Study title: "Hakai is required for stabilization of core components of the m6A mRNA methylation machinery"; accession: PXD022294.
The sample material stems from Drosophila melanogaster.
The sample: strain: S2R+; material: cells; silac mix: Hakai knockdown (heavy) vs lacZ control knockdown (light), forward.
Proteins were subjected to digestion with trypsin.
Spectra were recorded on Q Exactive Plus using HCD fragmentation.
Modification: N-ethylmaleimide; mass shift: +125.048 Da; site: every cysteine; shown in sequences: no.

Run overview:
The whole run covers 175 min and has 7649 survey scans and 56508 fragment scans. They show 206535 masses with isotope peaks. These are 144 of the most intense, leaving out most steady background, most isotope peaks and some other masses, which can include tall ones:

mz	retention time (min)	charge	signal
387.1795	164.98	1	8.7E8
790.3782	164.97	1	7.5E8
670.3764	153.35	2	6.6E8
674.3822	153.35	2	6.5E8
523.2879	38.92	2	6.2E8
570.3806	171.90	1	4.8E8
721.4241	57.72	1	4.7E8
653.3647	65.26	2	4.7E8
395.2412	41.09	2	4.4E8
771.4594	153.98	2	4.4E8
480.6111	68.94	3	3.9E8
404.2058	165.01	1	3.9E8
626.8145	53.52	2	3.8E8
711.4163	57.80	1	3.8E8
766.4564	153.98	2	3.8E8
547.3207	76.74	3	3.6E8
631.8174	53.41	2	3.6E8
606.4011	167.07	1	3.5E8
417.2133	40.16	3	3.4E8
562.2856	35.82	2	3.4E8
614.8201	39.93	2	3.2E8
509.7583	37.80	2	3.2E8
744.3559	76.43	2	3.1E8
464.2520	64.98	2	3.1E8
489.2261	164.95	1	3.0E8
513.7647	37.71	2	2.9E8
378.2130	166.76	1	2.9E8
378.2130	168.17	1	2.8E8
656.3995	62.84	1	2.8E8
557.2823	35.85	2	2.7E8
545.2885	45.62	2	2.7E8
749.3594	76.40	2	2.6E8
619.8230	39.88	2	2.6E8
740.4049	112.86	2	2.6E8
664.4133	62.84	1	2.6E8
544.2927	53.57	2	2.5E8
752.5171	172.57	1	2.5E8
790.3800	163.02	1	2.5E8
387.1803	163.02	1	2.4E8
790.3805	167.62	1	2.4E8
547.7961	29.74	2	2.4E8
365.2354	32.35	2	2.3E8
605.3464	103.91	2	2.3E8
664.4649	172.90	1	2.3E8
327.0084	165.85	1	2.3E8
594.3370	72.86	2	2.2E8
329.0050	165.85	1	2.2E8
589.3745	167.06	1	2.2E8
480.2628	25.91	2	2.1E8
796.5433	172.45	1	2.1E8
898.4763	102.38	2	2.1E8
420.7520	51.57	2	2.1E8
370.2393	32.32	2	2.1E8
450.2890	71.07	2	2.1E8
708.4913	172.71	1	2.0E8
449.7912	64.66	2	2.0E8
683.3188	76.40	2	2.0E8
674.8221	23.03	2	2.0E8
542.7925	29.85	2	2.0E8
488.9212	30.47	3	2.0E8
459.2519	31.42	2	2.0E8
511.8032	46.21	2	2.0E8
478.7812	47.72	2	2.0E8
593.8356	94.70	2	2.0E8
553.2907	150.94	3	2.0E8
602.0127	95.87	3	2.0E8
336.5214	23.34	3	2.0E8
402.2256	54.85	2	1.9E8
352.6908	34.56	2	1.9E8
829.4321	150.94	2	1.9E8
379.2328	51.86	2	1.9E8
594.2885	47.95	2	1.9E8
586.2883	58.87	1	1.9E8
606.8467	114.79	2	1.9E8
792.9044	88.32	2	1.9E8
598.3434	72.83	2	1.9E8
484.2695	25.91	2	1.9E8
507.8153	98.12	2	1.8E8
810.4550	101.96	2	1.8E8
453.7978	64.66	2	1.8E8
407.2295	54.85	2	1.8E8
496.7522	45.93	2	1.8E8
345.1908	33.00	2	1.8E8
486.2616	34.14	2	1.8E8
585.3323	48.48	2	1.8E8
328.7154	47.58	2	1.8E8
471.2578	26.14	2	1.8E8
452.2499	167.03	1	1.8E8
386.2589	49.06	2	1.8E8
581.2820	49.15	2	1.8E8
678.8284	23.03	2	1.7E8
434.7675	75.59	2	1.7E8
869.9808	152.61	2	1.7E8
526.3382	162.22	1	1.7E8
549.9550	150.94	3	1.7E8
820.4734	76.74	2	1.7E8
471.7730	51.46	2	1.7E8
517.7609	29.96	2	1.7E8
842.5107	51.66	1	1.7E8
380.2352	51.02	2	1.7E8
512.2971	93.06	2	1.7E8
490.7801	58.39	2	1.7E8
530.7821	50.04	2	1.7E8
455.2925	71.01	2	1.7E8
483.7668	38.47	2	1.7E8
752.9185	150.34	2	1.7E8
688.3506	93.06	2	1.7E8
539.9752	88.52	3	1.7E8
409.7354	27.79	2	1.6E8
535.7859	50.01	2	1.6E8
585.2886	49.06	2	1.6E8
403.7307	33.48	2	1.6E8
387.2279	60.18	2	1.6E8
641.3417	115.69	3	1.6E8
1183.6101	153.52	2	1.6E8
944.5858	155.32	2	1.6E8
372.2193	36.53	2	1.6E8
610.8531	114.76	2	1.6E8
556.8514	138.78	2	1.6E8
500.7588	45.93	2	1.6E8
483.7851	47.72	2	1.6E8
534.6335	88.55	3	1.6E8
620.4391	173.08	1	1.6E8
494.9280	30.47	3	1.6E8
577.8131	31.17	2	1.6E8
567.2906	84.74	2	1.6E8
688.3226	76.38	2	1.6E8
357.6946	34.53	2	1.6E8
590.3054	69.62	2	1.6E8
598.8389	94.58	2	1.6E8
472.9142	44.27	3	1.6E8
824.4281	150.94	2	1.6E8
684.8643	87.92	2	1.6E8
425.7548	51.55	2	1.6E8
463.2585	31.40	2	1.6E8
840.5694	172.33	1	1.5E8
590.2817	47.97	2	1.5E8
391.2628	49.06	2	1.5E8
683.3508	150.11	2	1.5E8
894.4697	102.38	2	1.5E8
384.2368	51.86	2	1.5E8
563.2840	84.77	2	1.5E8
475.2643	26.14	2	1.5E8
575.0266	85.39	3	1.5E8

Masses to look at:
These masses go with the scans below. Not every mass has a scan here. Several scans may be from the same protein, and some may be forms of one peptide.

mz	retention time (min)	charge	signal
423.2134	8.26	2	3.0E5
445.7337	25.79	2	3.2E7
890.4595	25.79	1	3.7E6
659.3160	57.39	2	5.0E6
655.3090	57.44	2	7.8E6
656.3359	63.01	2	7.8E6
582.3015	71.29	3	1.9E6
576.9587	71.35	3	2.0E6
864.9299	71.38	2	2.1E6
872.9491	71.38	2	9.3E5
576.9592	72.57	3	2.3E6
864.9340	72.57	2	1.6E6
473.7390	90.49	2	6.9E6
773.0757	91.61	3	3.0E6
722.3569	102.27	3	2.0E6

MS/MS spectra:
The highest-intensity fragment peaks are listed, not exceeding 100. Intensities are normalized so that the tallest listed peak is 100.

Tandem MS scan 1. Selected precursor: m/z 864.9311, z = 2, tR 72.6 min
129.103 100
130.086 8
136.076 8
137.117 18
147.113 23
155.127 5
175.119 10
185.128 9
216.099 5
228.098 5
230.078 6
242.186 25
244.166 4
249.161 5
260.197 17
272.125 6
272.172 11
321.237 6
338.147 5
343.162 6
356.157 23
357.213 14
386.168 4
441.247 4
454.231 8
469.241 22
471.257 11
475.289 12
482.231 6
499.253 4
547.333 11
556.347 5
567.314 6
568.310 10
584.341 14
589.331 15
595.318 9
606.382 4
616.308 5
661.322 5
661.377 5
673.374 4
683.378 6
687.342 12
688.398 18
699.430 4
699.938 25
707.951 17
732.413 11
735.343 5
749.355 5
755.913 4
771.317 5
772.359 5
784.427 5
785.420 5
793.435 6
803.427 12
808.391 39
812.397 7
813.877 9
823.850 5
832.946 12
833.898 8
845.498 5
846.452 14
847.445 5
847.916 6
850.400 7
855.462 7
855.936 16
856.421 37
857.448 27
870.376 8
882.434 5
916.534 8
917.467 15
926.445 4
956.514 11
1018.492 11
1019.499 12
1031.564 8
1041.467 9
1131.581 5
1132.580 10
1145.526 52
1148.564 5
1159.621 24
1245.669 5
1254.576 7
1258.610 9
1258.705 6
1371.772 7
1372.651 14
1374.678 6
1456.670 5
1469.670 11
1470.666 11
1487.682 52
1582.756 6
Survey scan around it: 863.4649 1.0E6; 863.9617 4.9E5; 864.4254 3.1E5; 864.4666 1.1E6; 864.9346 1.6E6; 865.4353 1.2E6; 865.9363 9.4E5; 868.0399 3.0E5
Peak assignments: y(1) = 147.113, y(2) = 260.197, y(4) = 475.289, y(5) = 589.331, y(6) = 688.398, y(7) = 803.427, y(8) = 917.467, y(9) = 1145.526, y(10) = 1258.610, y(11) = 1372.651, y(12) = 1487.682, y(13)^2+ = 808.391, b(2) = 242.186, b(3) = 357.213, b(4) = 471.257, b(5) = 584.341, b(6) = 812.397, b(7) = 926.445, b(8) = 1041.467, b(10) = 1254.576, b(12) = 1469.670, b(12)^2+ = 735.343, b(13) = 1582.756, y(1)-18 = 129.103, y(1)-17 = 130.086, y(7)-18 = 785.420, y(12)-17 = 1470.666, b(4)-17 = 454.231, b(5)-17 = 567.314, a(5) = 556.347, p-18^2+ = 855.936, p-17^2+ = 856.421, int. SQ = 216.099, int. DN = 230.078, int. DNL = 343.162
Best candidate: IKDNLCNDVNSQIK (high, 90%)
Protein: Syndapin, isoform C (Synd, A0A0B4KH28)

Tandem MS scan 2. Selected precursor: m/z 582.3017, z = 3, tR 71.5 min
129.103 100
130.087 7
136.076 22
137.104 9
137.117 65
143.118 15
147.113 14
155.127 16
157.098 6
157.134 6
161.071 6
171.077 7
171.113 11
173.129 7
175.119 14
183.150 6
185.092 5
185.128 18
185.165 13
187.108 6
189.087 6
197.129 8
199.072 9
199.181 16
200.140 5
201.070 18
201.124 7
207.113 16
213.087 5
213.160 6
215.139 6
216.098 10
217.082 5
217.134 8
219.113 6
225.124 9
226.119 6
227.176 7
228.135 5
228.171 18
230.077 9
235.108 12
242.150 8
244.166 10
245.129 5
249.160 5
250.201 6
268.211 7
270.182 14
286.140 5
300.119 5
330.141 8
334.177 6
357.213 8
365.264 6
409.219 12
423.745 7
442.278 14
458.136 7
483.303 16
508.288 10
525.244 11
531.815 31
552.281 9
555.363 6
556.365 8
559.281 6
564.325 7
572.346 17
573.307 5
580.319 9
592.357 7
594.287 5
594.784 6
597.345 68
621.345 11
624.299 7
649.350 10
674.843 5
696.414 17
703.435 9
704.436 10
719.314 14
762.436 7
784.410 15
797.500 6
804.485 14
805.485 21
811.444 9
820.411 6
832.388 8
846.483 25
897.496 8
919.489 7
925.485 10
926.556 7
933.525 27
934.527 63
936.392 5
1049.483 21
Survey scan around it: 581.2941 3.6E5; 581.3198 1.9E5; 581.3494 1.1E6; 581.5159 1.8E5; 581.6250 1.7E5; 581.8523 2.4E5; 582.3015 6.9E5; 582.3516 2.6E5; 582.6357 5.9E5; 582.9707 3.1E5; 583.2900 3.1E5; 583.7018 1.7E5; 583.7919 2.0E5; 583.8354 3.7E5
Peak assignments: y(1) = 155.127, y(2) = 268.211, y(4) = 483.303, y(5) = 597.345, y(6) = 696.414, y(7) = 811.444, y(8) = 925.485, b(2) = 250.201, b(5) = 592.357, b(6) = 820.411, b(8) = 1049.483, b(8)^2+ = 525.244, y(1)-18 = 137.117, y(5)-17 = 580.319
Best candidate: IK(+8)DNLCNDVNSQIK(+8) (very high, 99%)
Protein: Syndapin, isoform C (Synd, A0A0B4KH28)

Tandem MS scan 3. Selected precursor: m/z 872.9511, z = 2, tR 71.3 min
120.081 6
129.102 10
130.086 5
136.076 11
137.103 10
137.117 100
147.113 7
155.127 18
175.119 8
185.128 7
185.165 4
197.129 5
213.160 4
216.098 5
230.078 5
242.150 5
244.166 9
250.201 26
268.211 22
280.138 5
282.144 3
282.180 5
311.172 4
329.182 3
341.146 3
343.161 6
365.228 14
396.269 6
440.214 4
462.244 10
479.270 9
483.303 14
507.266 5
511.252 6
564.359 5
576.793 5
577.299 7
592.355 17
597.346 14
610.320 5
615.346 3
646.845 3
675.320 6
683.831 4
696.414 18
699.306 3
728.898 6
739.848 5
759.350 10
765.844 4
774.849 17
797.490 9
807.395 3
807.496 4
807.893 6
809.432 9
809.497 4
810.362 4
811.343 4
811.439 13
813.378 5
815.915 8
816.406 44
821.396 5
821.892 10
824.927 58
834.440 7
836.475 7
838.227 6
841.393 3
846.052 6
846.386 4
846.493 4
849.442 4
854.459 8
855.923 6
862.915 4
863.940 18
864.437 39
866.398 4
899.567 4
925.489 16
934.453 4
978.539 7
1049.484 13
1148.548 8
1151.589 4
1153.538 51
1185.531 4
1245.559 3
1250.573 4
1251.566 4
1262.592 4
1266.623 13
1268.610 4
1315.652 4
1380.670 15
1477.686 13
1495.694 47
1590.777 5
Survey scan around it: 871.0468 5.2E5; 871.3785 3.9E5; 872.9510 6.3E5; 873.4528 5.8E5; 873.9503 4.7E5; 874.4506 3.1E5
Same neutral mass as scan 2, in a different charge state and at about the same time. Shared peaks include that scan's b(8), y(1), y(2), y(4), y(5), y(6), y(7) and y(8).
Peak assignments: y(1) = 155.127, y(2) = 268.211, y(3) = 396.269, y(4) = 483.303, y(5) = 597.346, y(6) = 696.414, y(7) = 811.439, y(8) = 925.489, y(9) = 1153.538, y(10) = 1266.623, y(11) = 1380.670, y(12) = 1495.694, y(13)^2+ = 816.406, b(2) = 250.201, b(3) = 365.228, b(4) = 479.270, b(5) = 592.355, b(7) = 934.453, b(8) = 1049.484, b(9) = 1148.548, b(10) = 1262.592, b(11)^2+ = 675.320, b(12) = 1477.686, b(13) = 1590.777, y(1)-18 = 137.117, y(13)-18^2+ = 807.395, y(13)-17^2+ = 807.893, b(4)-17 = 462.244, b(10)-17 = 1245.559, a(5) = 564.359, p-18^2+ = 863.940, p-17^2+ = 864.437, int. SQ = 216.098, int. DN = 230.078, int. QI = 242.150, int. SQI-18 = 311.172, int. SQI = 329.182, int. DNL = 343.161
Best candidate: IK(+8)DNLCNDVNSQIK(+8) (very high, 99%)
Protein: Syndapin, isoform C (Synd, A0A0B4KH28)

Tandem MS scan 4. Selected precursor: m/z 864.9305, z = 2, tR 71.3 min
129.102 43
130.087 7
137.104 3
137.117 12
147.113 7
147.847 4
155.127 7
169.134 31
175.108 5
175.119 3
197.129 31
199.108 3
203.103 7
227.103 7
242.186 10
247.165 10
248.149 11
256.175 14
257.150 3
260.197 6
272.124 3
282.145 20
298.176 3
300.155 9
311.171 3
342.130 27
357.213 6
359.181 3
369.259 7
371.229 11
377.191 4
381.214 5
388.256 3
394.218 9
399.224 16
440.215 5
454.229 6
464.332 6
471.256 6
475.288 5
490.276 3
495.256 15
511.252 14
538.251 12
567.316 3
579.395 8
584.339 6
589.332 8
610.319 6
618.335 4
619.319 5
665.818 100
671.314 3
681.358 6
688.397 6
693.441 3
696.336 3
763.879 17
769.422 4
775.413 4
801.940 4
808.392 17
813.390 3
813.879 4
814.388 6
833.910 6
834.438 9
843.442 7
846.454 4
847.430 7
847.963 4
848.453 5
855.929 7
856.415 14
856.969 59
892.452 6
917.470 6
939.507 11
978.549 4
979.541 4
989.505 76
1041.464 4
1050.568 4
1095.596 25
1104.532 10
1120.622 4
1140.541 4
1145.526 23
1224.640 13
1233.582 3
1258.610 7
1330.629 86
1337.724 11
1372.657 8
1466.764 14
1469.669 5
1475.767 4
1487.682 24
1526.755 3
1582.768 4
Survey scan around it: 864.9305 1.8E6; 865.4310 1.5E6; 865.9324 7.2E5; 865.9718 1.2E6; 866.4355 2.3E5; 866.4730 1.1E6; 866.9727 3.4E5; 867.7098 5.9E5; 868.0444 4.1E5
Same precursor as scan 1. The peaks in common include scan 1's y(5), y(6), y(8), y(9), y(10), y(11), y(12) and y(13)^2+.
Peak assignments: y(1) = 147.113, y(2) = 260.197, y(3) = 388.256, y(4) = 475.288, y(5) = 589.332, y(6) = 688.397, y(8) = 917.470, y(9) = 1145.526, y(10) = 1258.610, y(11) = 1372.657, y(12) = 1487.682, y(13)^2+ = 808.392, b(2) = 242.186, b(3) = 357.213, b(4) = 471.256, b(5) = 584.339, b(8) = 1041.464, b(9) = 1140.541, b(11)^2+ = 671.314, b(12) = 1469.669, b(13) = 1582.768, y(1)-18 = 129.102, y(1)-17 = 130.087, y(3)-17 = 371.229, b(4)-17 = 454.229, b(5)-17 = 567.316, p-18^2+ = 855.929, p-17^2+ = 856.415
Best candidate: IKDNLCNDVNSQIK (high, 90%)
Protein: Syndapin, isoform C (Synd, A0A0B4KH28)

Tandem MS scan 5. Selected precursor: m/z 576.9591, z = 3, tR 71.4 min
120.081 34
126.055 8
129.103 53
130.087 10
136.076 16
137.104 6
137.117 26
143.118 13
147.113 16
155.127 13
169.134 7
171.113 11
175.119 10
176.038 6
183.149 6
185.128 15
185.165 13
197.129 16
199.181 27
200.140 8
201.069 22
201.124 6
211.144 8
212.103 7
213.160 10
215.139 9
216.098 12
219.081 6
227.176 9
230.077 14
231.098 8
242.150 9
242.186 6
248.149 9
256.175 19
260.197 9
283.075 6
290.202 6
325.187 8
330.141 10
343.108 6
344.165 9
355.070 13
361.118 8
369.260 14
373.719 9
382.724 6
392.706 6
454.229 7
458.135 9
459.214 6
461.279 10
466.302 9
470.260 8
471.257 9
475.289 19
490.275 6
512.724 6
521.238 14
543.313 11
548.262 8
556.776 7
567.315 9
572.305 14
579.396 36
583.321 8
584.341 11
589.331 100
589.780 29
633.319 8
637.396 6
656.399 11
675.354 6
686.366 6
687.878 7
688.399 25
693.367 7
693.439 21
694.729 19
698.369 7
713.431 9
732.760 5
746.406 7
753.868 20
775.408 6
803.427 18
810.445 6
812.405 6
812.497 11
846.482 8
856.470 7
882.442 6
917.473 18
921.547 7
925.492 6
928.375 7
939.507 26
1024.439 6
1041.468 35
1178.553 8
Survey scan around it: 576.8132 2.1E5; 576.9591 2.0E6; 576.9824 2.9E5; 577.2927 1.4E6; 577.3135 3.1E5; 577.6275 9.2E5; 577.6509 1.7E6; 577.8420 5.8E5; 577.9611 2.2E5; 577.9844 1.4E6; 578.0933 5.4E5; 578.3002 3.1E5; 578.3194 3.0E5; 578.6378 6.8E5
The same neutral mass as scan 1, at another charge. The peaks in common include scan 1's b(8), y(1), y(2), y(4), y(5), y(6), y(7) and y(8).
Peak assignments: y(1) = 147.113, y(2) = 260.197, y(4) = 475.289, y(5) = 589.331, y(6) = 688.399, y(7) = 803.427, y(8) = 917.473, b(2) = 242.186, b(4) = 471.257, b(5) = 584.341, b(6) = 812.405, b(8) = 1041.468, b(8)^2+ = 521.238, y(1)-18 = 129.103, y(1)-17 = 130.087, y(5)-17 = 572.305, b(4)-17 = 454.229, b(5)-17 = 567.315, b(8)-17 = 1024.439, b(8)-17^2+ = 512.724, int. NSQ = 330.141, int. CND = 458.135
Best candidate: IKDNLCNDVNSQIK (very high, 99%)
Protein: Syndapin, isoform C (Synd, A0A0B4KH28)

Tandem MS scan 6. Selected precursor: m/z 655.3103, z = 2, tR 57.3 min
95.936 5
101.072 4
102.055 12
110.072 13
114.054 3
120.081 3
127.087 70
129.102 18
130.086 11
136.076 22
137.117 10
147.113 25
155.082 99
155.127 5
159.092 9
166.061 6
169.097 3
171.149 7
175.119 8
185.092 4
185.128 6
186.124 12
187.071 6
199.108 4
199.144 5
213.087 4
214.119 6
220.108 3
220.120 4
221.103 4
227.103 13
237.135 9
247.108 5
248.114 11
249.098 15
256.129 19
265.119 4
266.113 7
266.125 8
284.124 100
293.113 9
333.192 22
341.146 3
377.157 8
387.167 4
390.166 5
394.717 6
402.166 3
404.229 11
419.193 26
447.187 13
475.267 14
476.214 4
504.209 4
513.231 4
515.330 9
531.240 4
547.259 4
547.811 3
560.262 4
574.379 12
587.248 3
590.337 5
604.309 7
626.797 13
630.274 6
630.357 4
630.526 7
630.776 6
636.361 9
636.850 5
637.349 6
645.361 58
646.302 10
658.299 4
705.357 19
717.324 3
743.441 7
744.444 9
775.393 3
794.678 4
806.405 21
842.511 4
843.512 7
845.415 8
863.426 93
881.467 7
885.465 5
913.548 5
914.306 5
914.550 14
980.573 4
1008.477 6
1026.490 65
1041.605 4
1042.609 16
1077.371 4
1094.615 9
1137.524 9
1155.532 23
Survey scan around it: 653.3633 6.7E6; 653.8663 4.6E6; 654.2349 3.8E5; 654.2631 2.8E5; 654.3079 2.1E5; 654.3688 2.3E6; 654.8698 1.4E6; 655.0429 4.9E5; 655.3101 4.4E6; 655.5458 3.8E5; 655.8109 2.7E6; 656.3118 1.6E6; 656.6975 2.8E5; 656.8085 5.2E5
Peak assignments: y(1) = 147.113, y(2) = 333.192, y(3) = 404.229, y(4) = 475.267, y(5) = 604.309, y(6) = 705.357, y(7) = 806.405, y(8) = 863.426, y(9) = 1026.490, y(10) = 1155.532, y(11)^2+ = 626.797, b(2) = 155.082, b(3) = 284.124, b(4) = 447.187, b(5) = 504.209, y(1)-18 = 129.102, y(1)-17 = 130.086, y(8)-18 = 845.415, y(9)-18 = 1008.477, y(10)-18 = 1137.524, b(3)-18 = 266.113, b(6)-18 = 587.248, a(2) = 127.087, a(3) = 256.129, a(4) = 419.193, a(5) = 476.214, p-18^2+ = 646.302, int. PE-28 = 199.108, int. PE = 227.103, int. EY-28 = 265.119, int. EY = 293.113, int. PEY = 390.166, Imm-E = 102.055, Imm-Y = 136.076, Imm-W = 159.092
Best candidate: GPEYGTTEAAWK (very high, 99%)
Protein: Syndapin, isoform C (Synd, A0A0B4KH28)

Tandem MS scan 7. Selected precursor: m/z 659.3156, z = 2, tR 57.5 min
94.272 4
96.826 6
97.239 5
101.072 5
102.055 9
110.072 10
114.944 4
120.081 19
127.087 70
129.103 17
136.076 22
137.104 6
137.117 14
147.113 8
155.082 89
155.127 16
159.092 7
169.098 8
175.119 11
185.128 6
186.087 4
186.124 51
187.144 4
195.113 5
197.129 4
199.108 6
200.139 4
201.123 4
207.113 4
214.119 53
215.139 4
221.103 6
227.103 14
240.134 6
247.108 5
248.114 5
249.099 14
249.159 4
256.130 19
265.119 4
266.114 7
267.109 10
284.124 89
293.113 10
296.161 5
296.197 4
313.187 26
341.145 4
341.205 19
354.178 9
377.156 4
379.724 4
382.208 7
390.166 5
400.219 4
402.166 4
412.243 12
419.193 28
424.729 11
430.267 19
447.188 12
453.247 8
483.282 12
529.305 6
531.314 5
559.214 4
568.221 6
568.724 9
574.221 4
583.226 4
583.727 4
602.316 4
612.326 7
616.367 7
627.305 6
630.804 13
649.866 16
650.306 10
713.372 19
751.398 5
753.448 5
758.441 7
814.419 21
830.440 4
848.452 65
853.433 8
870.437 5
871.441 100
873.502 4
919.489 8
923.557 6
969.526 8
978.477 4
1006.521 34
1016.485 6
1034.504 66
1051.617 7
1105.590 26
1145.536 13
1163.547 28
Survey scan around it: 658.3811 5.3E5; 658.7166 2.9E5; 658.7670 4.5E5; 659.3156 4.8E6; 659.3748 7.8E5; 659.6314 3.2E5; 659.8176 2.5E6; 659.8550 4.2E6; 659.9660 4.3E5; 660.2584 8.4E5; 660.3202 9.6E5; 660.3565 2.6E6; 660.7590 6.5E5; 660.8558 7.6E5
Against scan 6, this peptide measures about 8.01 Da heavier. Shared peaks include scan 6's b(2), b(3) and b(4). Moved by the same mass: scan 6's y(1) to 155.127, y(2) to 341.205, y(3) to 412.243, y(4) to 483.282, y(5) to 612.326.
Peak assignments: y(1) = 155.127, y(2) = 341.205, y(3) = 412.243, y(4) = 483.282, y(5) = 612.326, y(6) = 713.372, y(7) = 814.419, y(8) = 871.441, y(9) = 1034.504, y(10) = 1163.547, y(11)^2+ = 630.804, b(2) = 155.082, b(3) = 284.124, b(4) = 447.188, y(1)-18 = 137.117, y(8)-18 = 853.433, y(9)-18 = 1016.485, y(10)-18 = 1145.536, b(3)-18 = 266.114, a(2) = 127.087, a(3) = 256.130, a(4) = 419.193, p-18^2+ = 650.306, int. PE-28 = 199.108, int. PE = 227.103, int. EY-28 = 265.119, int. EY = 293.113, int. PEY = 390.166, Imm-E = 102.055, Imm-Y = 136.076, Imm-W = 159.092
Best candidate: GPEYGTTEAAWK(+8) (very high, 99%)
Protein: Syndapin, isoform C (Synd, A0A0B4KH28)

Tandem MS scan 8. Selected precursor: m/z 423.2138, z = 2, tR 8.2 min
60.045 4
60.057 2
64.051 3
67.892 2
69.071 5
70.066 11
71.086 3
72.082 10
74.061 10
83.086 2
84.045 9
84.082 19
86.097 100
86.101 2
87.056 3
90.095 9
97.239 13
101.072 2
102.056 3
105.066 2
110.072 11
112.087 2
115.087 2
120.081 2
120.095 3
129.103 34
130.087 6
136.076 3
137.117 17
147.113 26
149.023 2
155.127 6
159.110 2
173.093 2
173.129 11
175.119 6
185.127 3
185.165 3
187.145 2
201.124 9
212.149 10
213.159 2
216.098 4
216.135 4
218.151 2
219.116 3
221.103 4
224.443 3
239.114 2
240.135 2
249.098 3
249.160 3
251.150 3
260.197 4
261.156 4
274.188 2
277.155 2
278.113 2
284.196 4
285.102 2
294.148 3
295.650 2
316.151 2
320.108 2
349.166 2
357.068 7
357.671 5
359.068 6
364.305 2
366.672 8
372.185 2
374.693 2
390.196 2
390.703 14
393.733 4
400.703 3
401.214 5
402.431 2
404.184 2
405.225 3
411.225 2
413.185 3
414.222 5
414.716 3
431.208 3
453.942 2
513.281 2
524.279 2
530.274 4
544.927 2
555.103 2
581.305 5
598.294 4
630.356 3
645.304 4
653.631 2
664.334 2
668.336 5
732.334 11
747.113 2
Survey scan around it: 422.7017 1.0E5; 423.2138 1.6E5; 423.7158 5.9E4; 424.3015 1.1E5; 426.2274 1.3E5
Peak assignments: y(1) = 147.113, y(2) = 294.148, y(3) = 431.208, y(4) = 530.274, y(5) = 645.304, y(6) = 732.334, y(6)^2+ = 366.672, b(2) = 201.124, b(3) = 316.151, y(1)-18 = 129.103, y(1)-17 = 130.087, y(5)-64 = 581.305, y(6)-64 = 668.336, a(2) = 173.129, Imm-S = 60.045, Imm-V = 72.082, Imm-K-17 = 84.082, Imm-L/I = 86.097, Imm-H = 110.072
Best candidate: ISDVHM(ox)K (very high, 99%)
Protein: Syndapin, isoform C (Synd, A0A0B4KH28)

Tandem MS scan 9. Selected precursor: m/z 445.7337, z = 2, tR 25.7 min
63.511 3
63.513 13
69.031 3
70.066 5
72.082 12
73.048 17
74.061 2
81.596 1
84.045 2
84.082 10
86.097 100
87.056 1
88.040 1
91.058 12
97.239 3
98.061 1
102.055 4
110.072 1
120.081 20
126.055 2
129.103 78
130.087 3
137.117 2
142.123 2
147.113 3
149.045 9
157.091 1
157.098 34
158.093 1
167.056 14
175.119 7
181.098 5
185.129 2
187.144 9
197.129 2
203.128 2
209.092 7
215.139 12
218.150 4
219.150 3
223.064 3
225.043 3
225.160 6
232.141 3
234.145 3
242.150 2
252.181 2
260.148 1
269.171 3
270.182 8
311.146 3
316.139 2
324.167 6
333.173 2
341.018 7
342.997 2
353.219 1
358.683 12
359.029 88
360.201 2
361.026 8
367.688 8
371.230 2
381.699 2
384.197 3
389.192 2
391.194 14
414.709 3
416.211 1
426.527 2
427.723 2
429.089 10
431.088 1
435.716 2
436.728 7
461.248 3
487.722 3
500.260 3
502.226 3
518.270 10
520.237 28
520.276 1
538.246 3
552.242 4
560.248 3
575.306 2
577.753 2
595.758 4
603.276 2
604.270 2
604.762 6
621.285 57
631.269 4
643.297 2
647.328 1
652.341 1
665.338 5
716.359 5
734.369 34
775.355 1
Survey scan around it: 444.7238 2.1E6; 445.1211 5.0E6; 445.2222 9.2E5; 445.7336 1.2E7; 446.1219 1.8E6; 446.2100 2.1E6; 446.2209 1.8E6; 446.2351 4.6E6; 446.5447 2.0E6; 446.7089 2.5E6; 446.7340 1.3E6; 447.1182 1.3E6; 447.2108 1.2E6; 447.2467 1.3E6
Peak assignments: y(1) = 175.119, y(3) = 391.194, y(4) = 520.237, y(5) = 621.285, y(5)^2+ = 311.146, y(6) = 734.369, y(6)^2+ = 367.688, b(2) = 157.098, b(3) = 270.182, b(4) = 371.230, y(1)-17 = 158.093, y(4)-18 = 502.226, y(5)-18 = 603.276, y(6)-18^2+ = 358.683, b(4)-18 = 353.219, a(2) = 129.103, p-18^2+ = 436.728, int. LT-28 = 187.144, int. LT-18 = 197.129, int. LT = 215.139, Imm-V = 72.082, Imm-T = 74.061, Imm-E-18 = 84.045, Imm-L/I = 86.097, Imm-E = 102.055
Best candidate: GVLTESER (very high, 99%)
Protein: Syndapin, isoform C (Synd, A0A0B4KH28)

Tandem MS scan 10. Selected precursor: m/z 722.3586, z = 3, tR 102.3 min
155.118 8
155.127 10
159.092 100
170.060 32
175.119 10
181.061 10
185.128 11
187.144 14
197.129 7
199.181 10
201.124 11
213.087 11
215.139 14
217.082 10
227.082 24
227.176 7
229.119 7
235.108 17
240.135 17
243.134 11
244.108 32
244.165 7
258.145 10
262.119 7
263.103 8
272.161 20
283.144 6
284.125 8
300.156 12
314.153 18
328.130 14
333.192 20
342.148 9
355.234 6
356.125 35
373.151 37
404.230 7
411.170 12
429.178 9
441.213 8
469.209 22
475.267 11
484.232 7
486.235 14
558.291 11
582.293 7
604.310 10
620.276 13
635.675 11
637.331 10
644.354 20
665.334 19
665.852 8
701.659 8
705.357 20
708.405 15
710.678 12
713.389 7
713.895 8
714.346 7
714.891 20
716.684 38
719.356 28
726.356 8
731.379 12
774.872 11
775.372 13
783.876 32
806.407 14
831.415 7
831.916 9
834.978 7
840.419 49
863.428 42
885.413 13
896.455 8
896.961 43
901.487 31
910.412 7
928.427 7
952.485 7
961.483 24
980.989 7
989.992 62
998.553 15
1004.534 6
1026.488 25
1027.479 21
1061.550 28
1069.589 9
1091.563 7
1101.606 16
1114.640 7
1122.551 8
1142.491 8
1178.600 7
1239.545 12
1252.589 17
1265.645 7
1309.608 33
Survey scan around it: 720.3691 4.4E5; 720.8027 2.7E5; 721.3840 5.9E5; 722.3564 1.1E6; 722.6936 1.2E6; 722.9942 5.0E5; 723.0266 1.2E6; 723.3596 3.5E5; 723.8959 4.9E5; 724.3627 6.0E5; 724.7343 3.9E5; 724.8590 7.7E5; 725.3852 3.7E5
Against scan 6, the neutral mass is about 855.45 Da heavier. Recurring here: scan 6's y(2), y(3), y(4), y(5), y(6), y(7), y(8) and y(9).
Peak assignments: y(2) = 333.192, y(3) = 404.230, y(4) = 475.267, y(5) = 604.310, y(6) = 705.357, y(7) = 806.407, y(8) = 863.428, y(9) = 1026.488, y(11) = 1252.589, y(12) = 1309.608, y(13)^2+ = 719.356, y(14)^2+ = 783.876, y(15)^2+ = 840.419, y(16)^2+ = 896.961, y(17)^2+ = 961.483, y(18)^2+ = 989.992, b(2) = 244.108, b(3) = 373.151, b(4) = 486.235, y(14)-18^2+ = 774.872, y(15)-18^2+ = 831.415, y(17)-18^2+ = 952.485, y(18)-18^2+ = 980.989, b(8)-17 = 896.455, b(10)-17 = 1122.551, p-17^3+ = 716.684, int. LI-28 = 199.181, int. EL-28 = 215.139, int. LI = 227.176, int. EK-18 = 240.135, int. EL = 243.134, int. EK = 258.145, int. GPE = 284.125, int. GEL = 300.156, Imm-W = 159.092, y(14)-18^2+ iso1 = 775.372, y(15)-18^2+ iso1 = 831.916
Best candidate: WGELIEKGPEYGTTEAAWK (very high, 99%)
Protein: Syndapin, isoform C (Synd, A0A0B4KH28)

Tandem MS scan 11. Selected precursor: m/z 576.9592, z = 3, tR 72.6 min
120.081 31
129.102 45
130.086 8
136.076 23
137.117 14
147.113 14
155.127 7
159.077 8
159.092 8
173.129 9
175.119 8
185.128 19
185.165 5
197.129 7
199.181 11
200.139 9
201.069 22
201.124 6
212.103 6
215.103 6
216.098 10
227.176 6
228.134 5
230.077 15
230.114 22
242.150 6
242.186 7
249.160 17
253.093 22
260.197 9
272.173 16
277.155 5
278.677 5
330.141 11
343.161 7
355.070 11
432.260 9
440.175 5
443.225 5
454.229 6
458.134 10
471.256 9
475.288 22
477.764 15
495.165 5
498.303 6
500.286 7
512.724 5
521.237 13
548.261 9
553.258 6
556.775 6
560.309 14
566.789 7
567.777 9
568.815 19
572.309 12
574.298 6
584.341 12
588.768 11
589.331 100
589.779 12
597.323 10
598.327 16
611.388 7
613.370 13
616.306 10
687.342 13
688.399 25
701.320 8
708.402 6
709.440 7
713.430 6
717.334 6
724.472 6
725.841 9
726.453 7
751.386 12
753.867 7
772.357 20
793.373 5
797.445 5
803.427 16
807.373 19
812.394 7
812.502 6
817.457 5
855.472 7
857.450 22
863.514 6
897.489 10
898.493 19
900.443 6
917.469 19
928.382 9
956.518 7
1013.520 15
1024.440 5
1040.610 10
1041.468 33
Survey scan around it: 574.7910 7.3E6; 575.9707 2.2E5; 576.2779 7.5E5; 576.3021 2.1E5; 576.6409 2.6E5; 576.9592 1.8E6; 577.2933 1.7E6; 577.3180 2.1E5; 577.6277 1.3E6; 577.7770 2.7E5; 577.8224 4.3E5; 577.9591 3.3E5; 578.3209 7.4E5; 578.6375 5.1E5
The same precursor as scan 5. The peaks in common include that scan's b(8)^2+, y(1), y(2), y(4), y(5), y(6), y(7) and y(8).
Peak assignments: y(1) = 147.113, y(2) = 260.197, y(4) = 475.288, y(5) = 589.331, y(6) = 688.399, y(7) = 803.427, y(8) = 917.469, b(2) = 242.186, b(4) = 471.256, b(5) = 584.341, b(6) = 812.394, b(8) = 1041.468, b(8)^2+ = 521.237, y(1)-18 = 129.102, y(1)-17 = 130.086, y(5)-17 = 572.309, y(8)-17 = 900.443, b(4)-17 = 454.229, b(8)-17 = 1024.440, b(8)-17^2+ = 512.724, int. NSQ = 330.141, int. DNL = 343.161, int. NSQI = 443.225, int. CND = 458.134
Best candidate: IKDNLCNDVNSQIK (very high, 99%)
Protein: Syndapin, isoform C (Synd, A0A0B4KH28)

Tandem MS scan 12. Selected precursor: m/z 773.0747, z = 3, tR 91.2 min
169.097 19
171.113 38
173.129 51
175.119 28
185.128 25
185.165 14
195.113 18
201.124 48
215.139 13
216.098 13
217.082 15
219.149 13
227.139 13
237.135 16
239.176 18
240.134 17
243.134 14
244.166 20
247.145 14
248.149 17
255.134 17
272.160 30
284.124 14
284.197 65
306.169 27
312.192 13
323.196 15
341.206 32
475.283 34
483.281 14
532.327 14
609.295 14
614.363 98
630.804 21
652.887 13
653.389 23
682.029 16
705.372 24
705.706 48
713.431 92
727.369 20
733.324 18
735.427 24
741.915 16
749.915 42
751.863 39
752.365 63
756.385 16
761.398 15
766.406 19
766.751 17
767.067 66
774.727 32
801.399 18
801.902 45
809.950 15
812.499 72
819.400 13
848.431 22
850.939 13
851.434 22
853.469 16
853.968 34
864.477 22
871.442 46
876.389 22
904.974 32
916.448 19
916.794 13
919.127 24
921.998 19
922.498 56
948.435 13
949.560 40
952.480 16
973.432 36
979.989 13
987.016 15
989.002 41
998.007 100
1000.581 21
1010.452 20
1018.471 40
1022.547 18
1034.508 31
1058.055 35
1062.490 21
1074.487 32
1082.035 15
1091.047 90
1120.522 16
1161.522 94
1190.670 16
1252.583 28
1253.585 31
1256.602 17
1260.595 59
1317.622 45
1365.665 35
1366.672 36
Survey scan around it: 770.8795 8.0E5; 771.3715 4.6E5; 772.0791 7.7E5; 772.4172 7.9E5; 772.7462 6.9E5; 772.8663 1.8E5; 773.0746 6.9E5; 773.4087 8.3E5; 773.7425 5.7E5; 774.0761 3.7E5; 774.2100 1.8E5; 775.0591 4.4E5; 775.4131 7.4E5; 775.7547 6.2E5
Compared with scan 7, the neutral mass is about 999.59 Da heavier. The peaks in common include scan 7's y(2), y(4), y(8), y(9) and y(11)^2+.
Peak assignments: y(2) = 341.206, y(4) = 483.281, y(8) = 871.442, y(9) = 1034.508, y(11) = 1260.595, y(11)^2+ = 630.804, y(12) = 1317.622, y(13)^2+ = 727.369, y(15)^2+ = 848.431, y(16)^2+ = 904.974, y(18)^2+ = 998.007, y(19)^2+ = 1091.047, b(2) = 323.196, b(4)^2+ = 255.134, b(6) = 735.427, b(7) = 864.477, b(8) = 1000.581, b(18)^2+ = 989.002, b(19)^2+ = 1082.035, b(2)-17 = 306.169, b(18)-18^2+ = 979.989, p-18^3+ = 767.067, int. GPE = 284.124
Best candidate: K(+8)WGELIEK(+8)GPEYGTTEAAWK(+8) (very high, 99%)
Protein: Syndapin, isoform C (Synd, A0A0B4KH28)

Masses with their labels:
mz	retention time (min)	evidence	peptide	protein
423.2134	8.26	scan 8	ISDVHM(ox)K	Synd
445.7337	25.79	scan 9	GVLTESER	Synd
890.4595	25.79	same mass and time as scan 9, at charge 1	GVLTESER	Synd
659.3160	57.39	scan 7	GPEYGTTEAAWK(+8)	Synd
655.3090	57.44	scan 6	GPEYGTTEAAWK	Synd
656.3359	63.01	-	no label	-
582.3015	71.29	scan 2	IK(+8)DNLCNDVNSQIK(+8)	Synd
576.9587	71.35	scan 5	IKDNLCNDVNSQIK	Synd
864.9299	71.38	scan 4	IKDNLCNDVNSQIK	Synd
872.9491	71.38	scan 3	IK(+8)DNLCNDVNSQIK(+8)	Synd
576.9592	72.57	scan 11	IKDNLCNDVNSQIK	Synd
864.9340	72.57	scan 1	IKDNLCNDVNSQIK	Synd
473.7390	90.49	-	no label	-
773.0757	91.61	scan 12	K(+8)WGELIEK(+8)GPEYGTTEAAWK(+8)	Synd
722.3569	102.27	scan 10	WGELIEKGPEYGTTEAAWK	Synd

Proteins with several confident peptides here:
- Scans 1, 2, 3, 4, 5, 6, 7, 8, 9, 10, 11 and 12: 6 peptides of Syndapin, isoform C (Synd, A0A0B4KH28). These scans cover residues 64-112 of its 495 residues.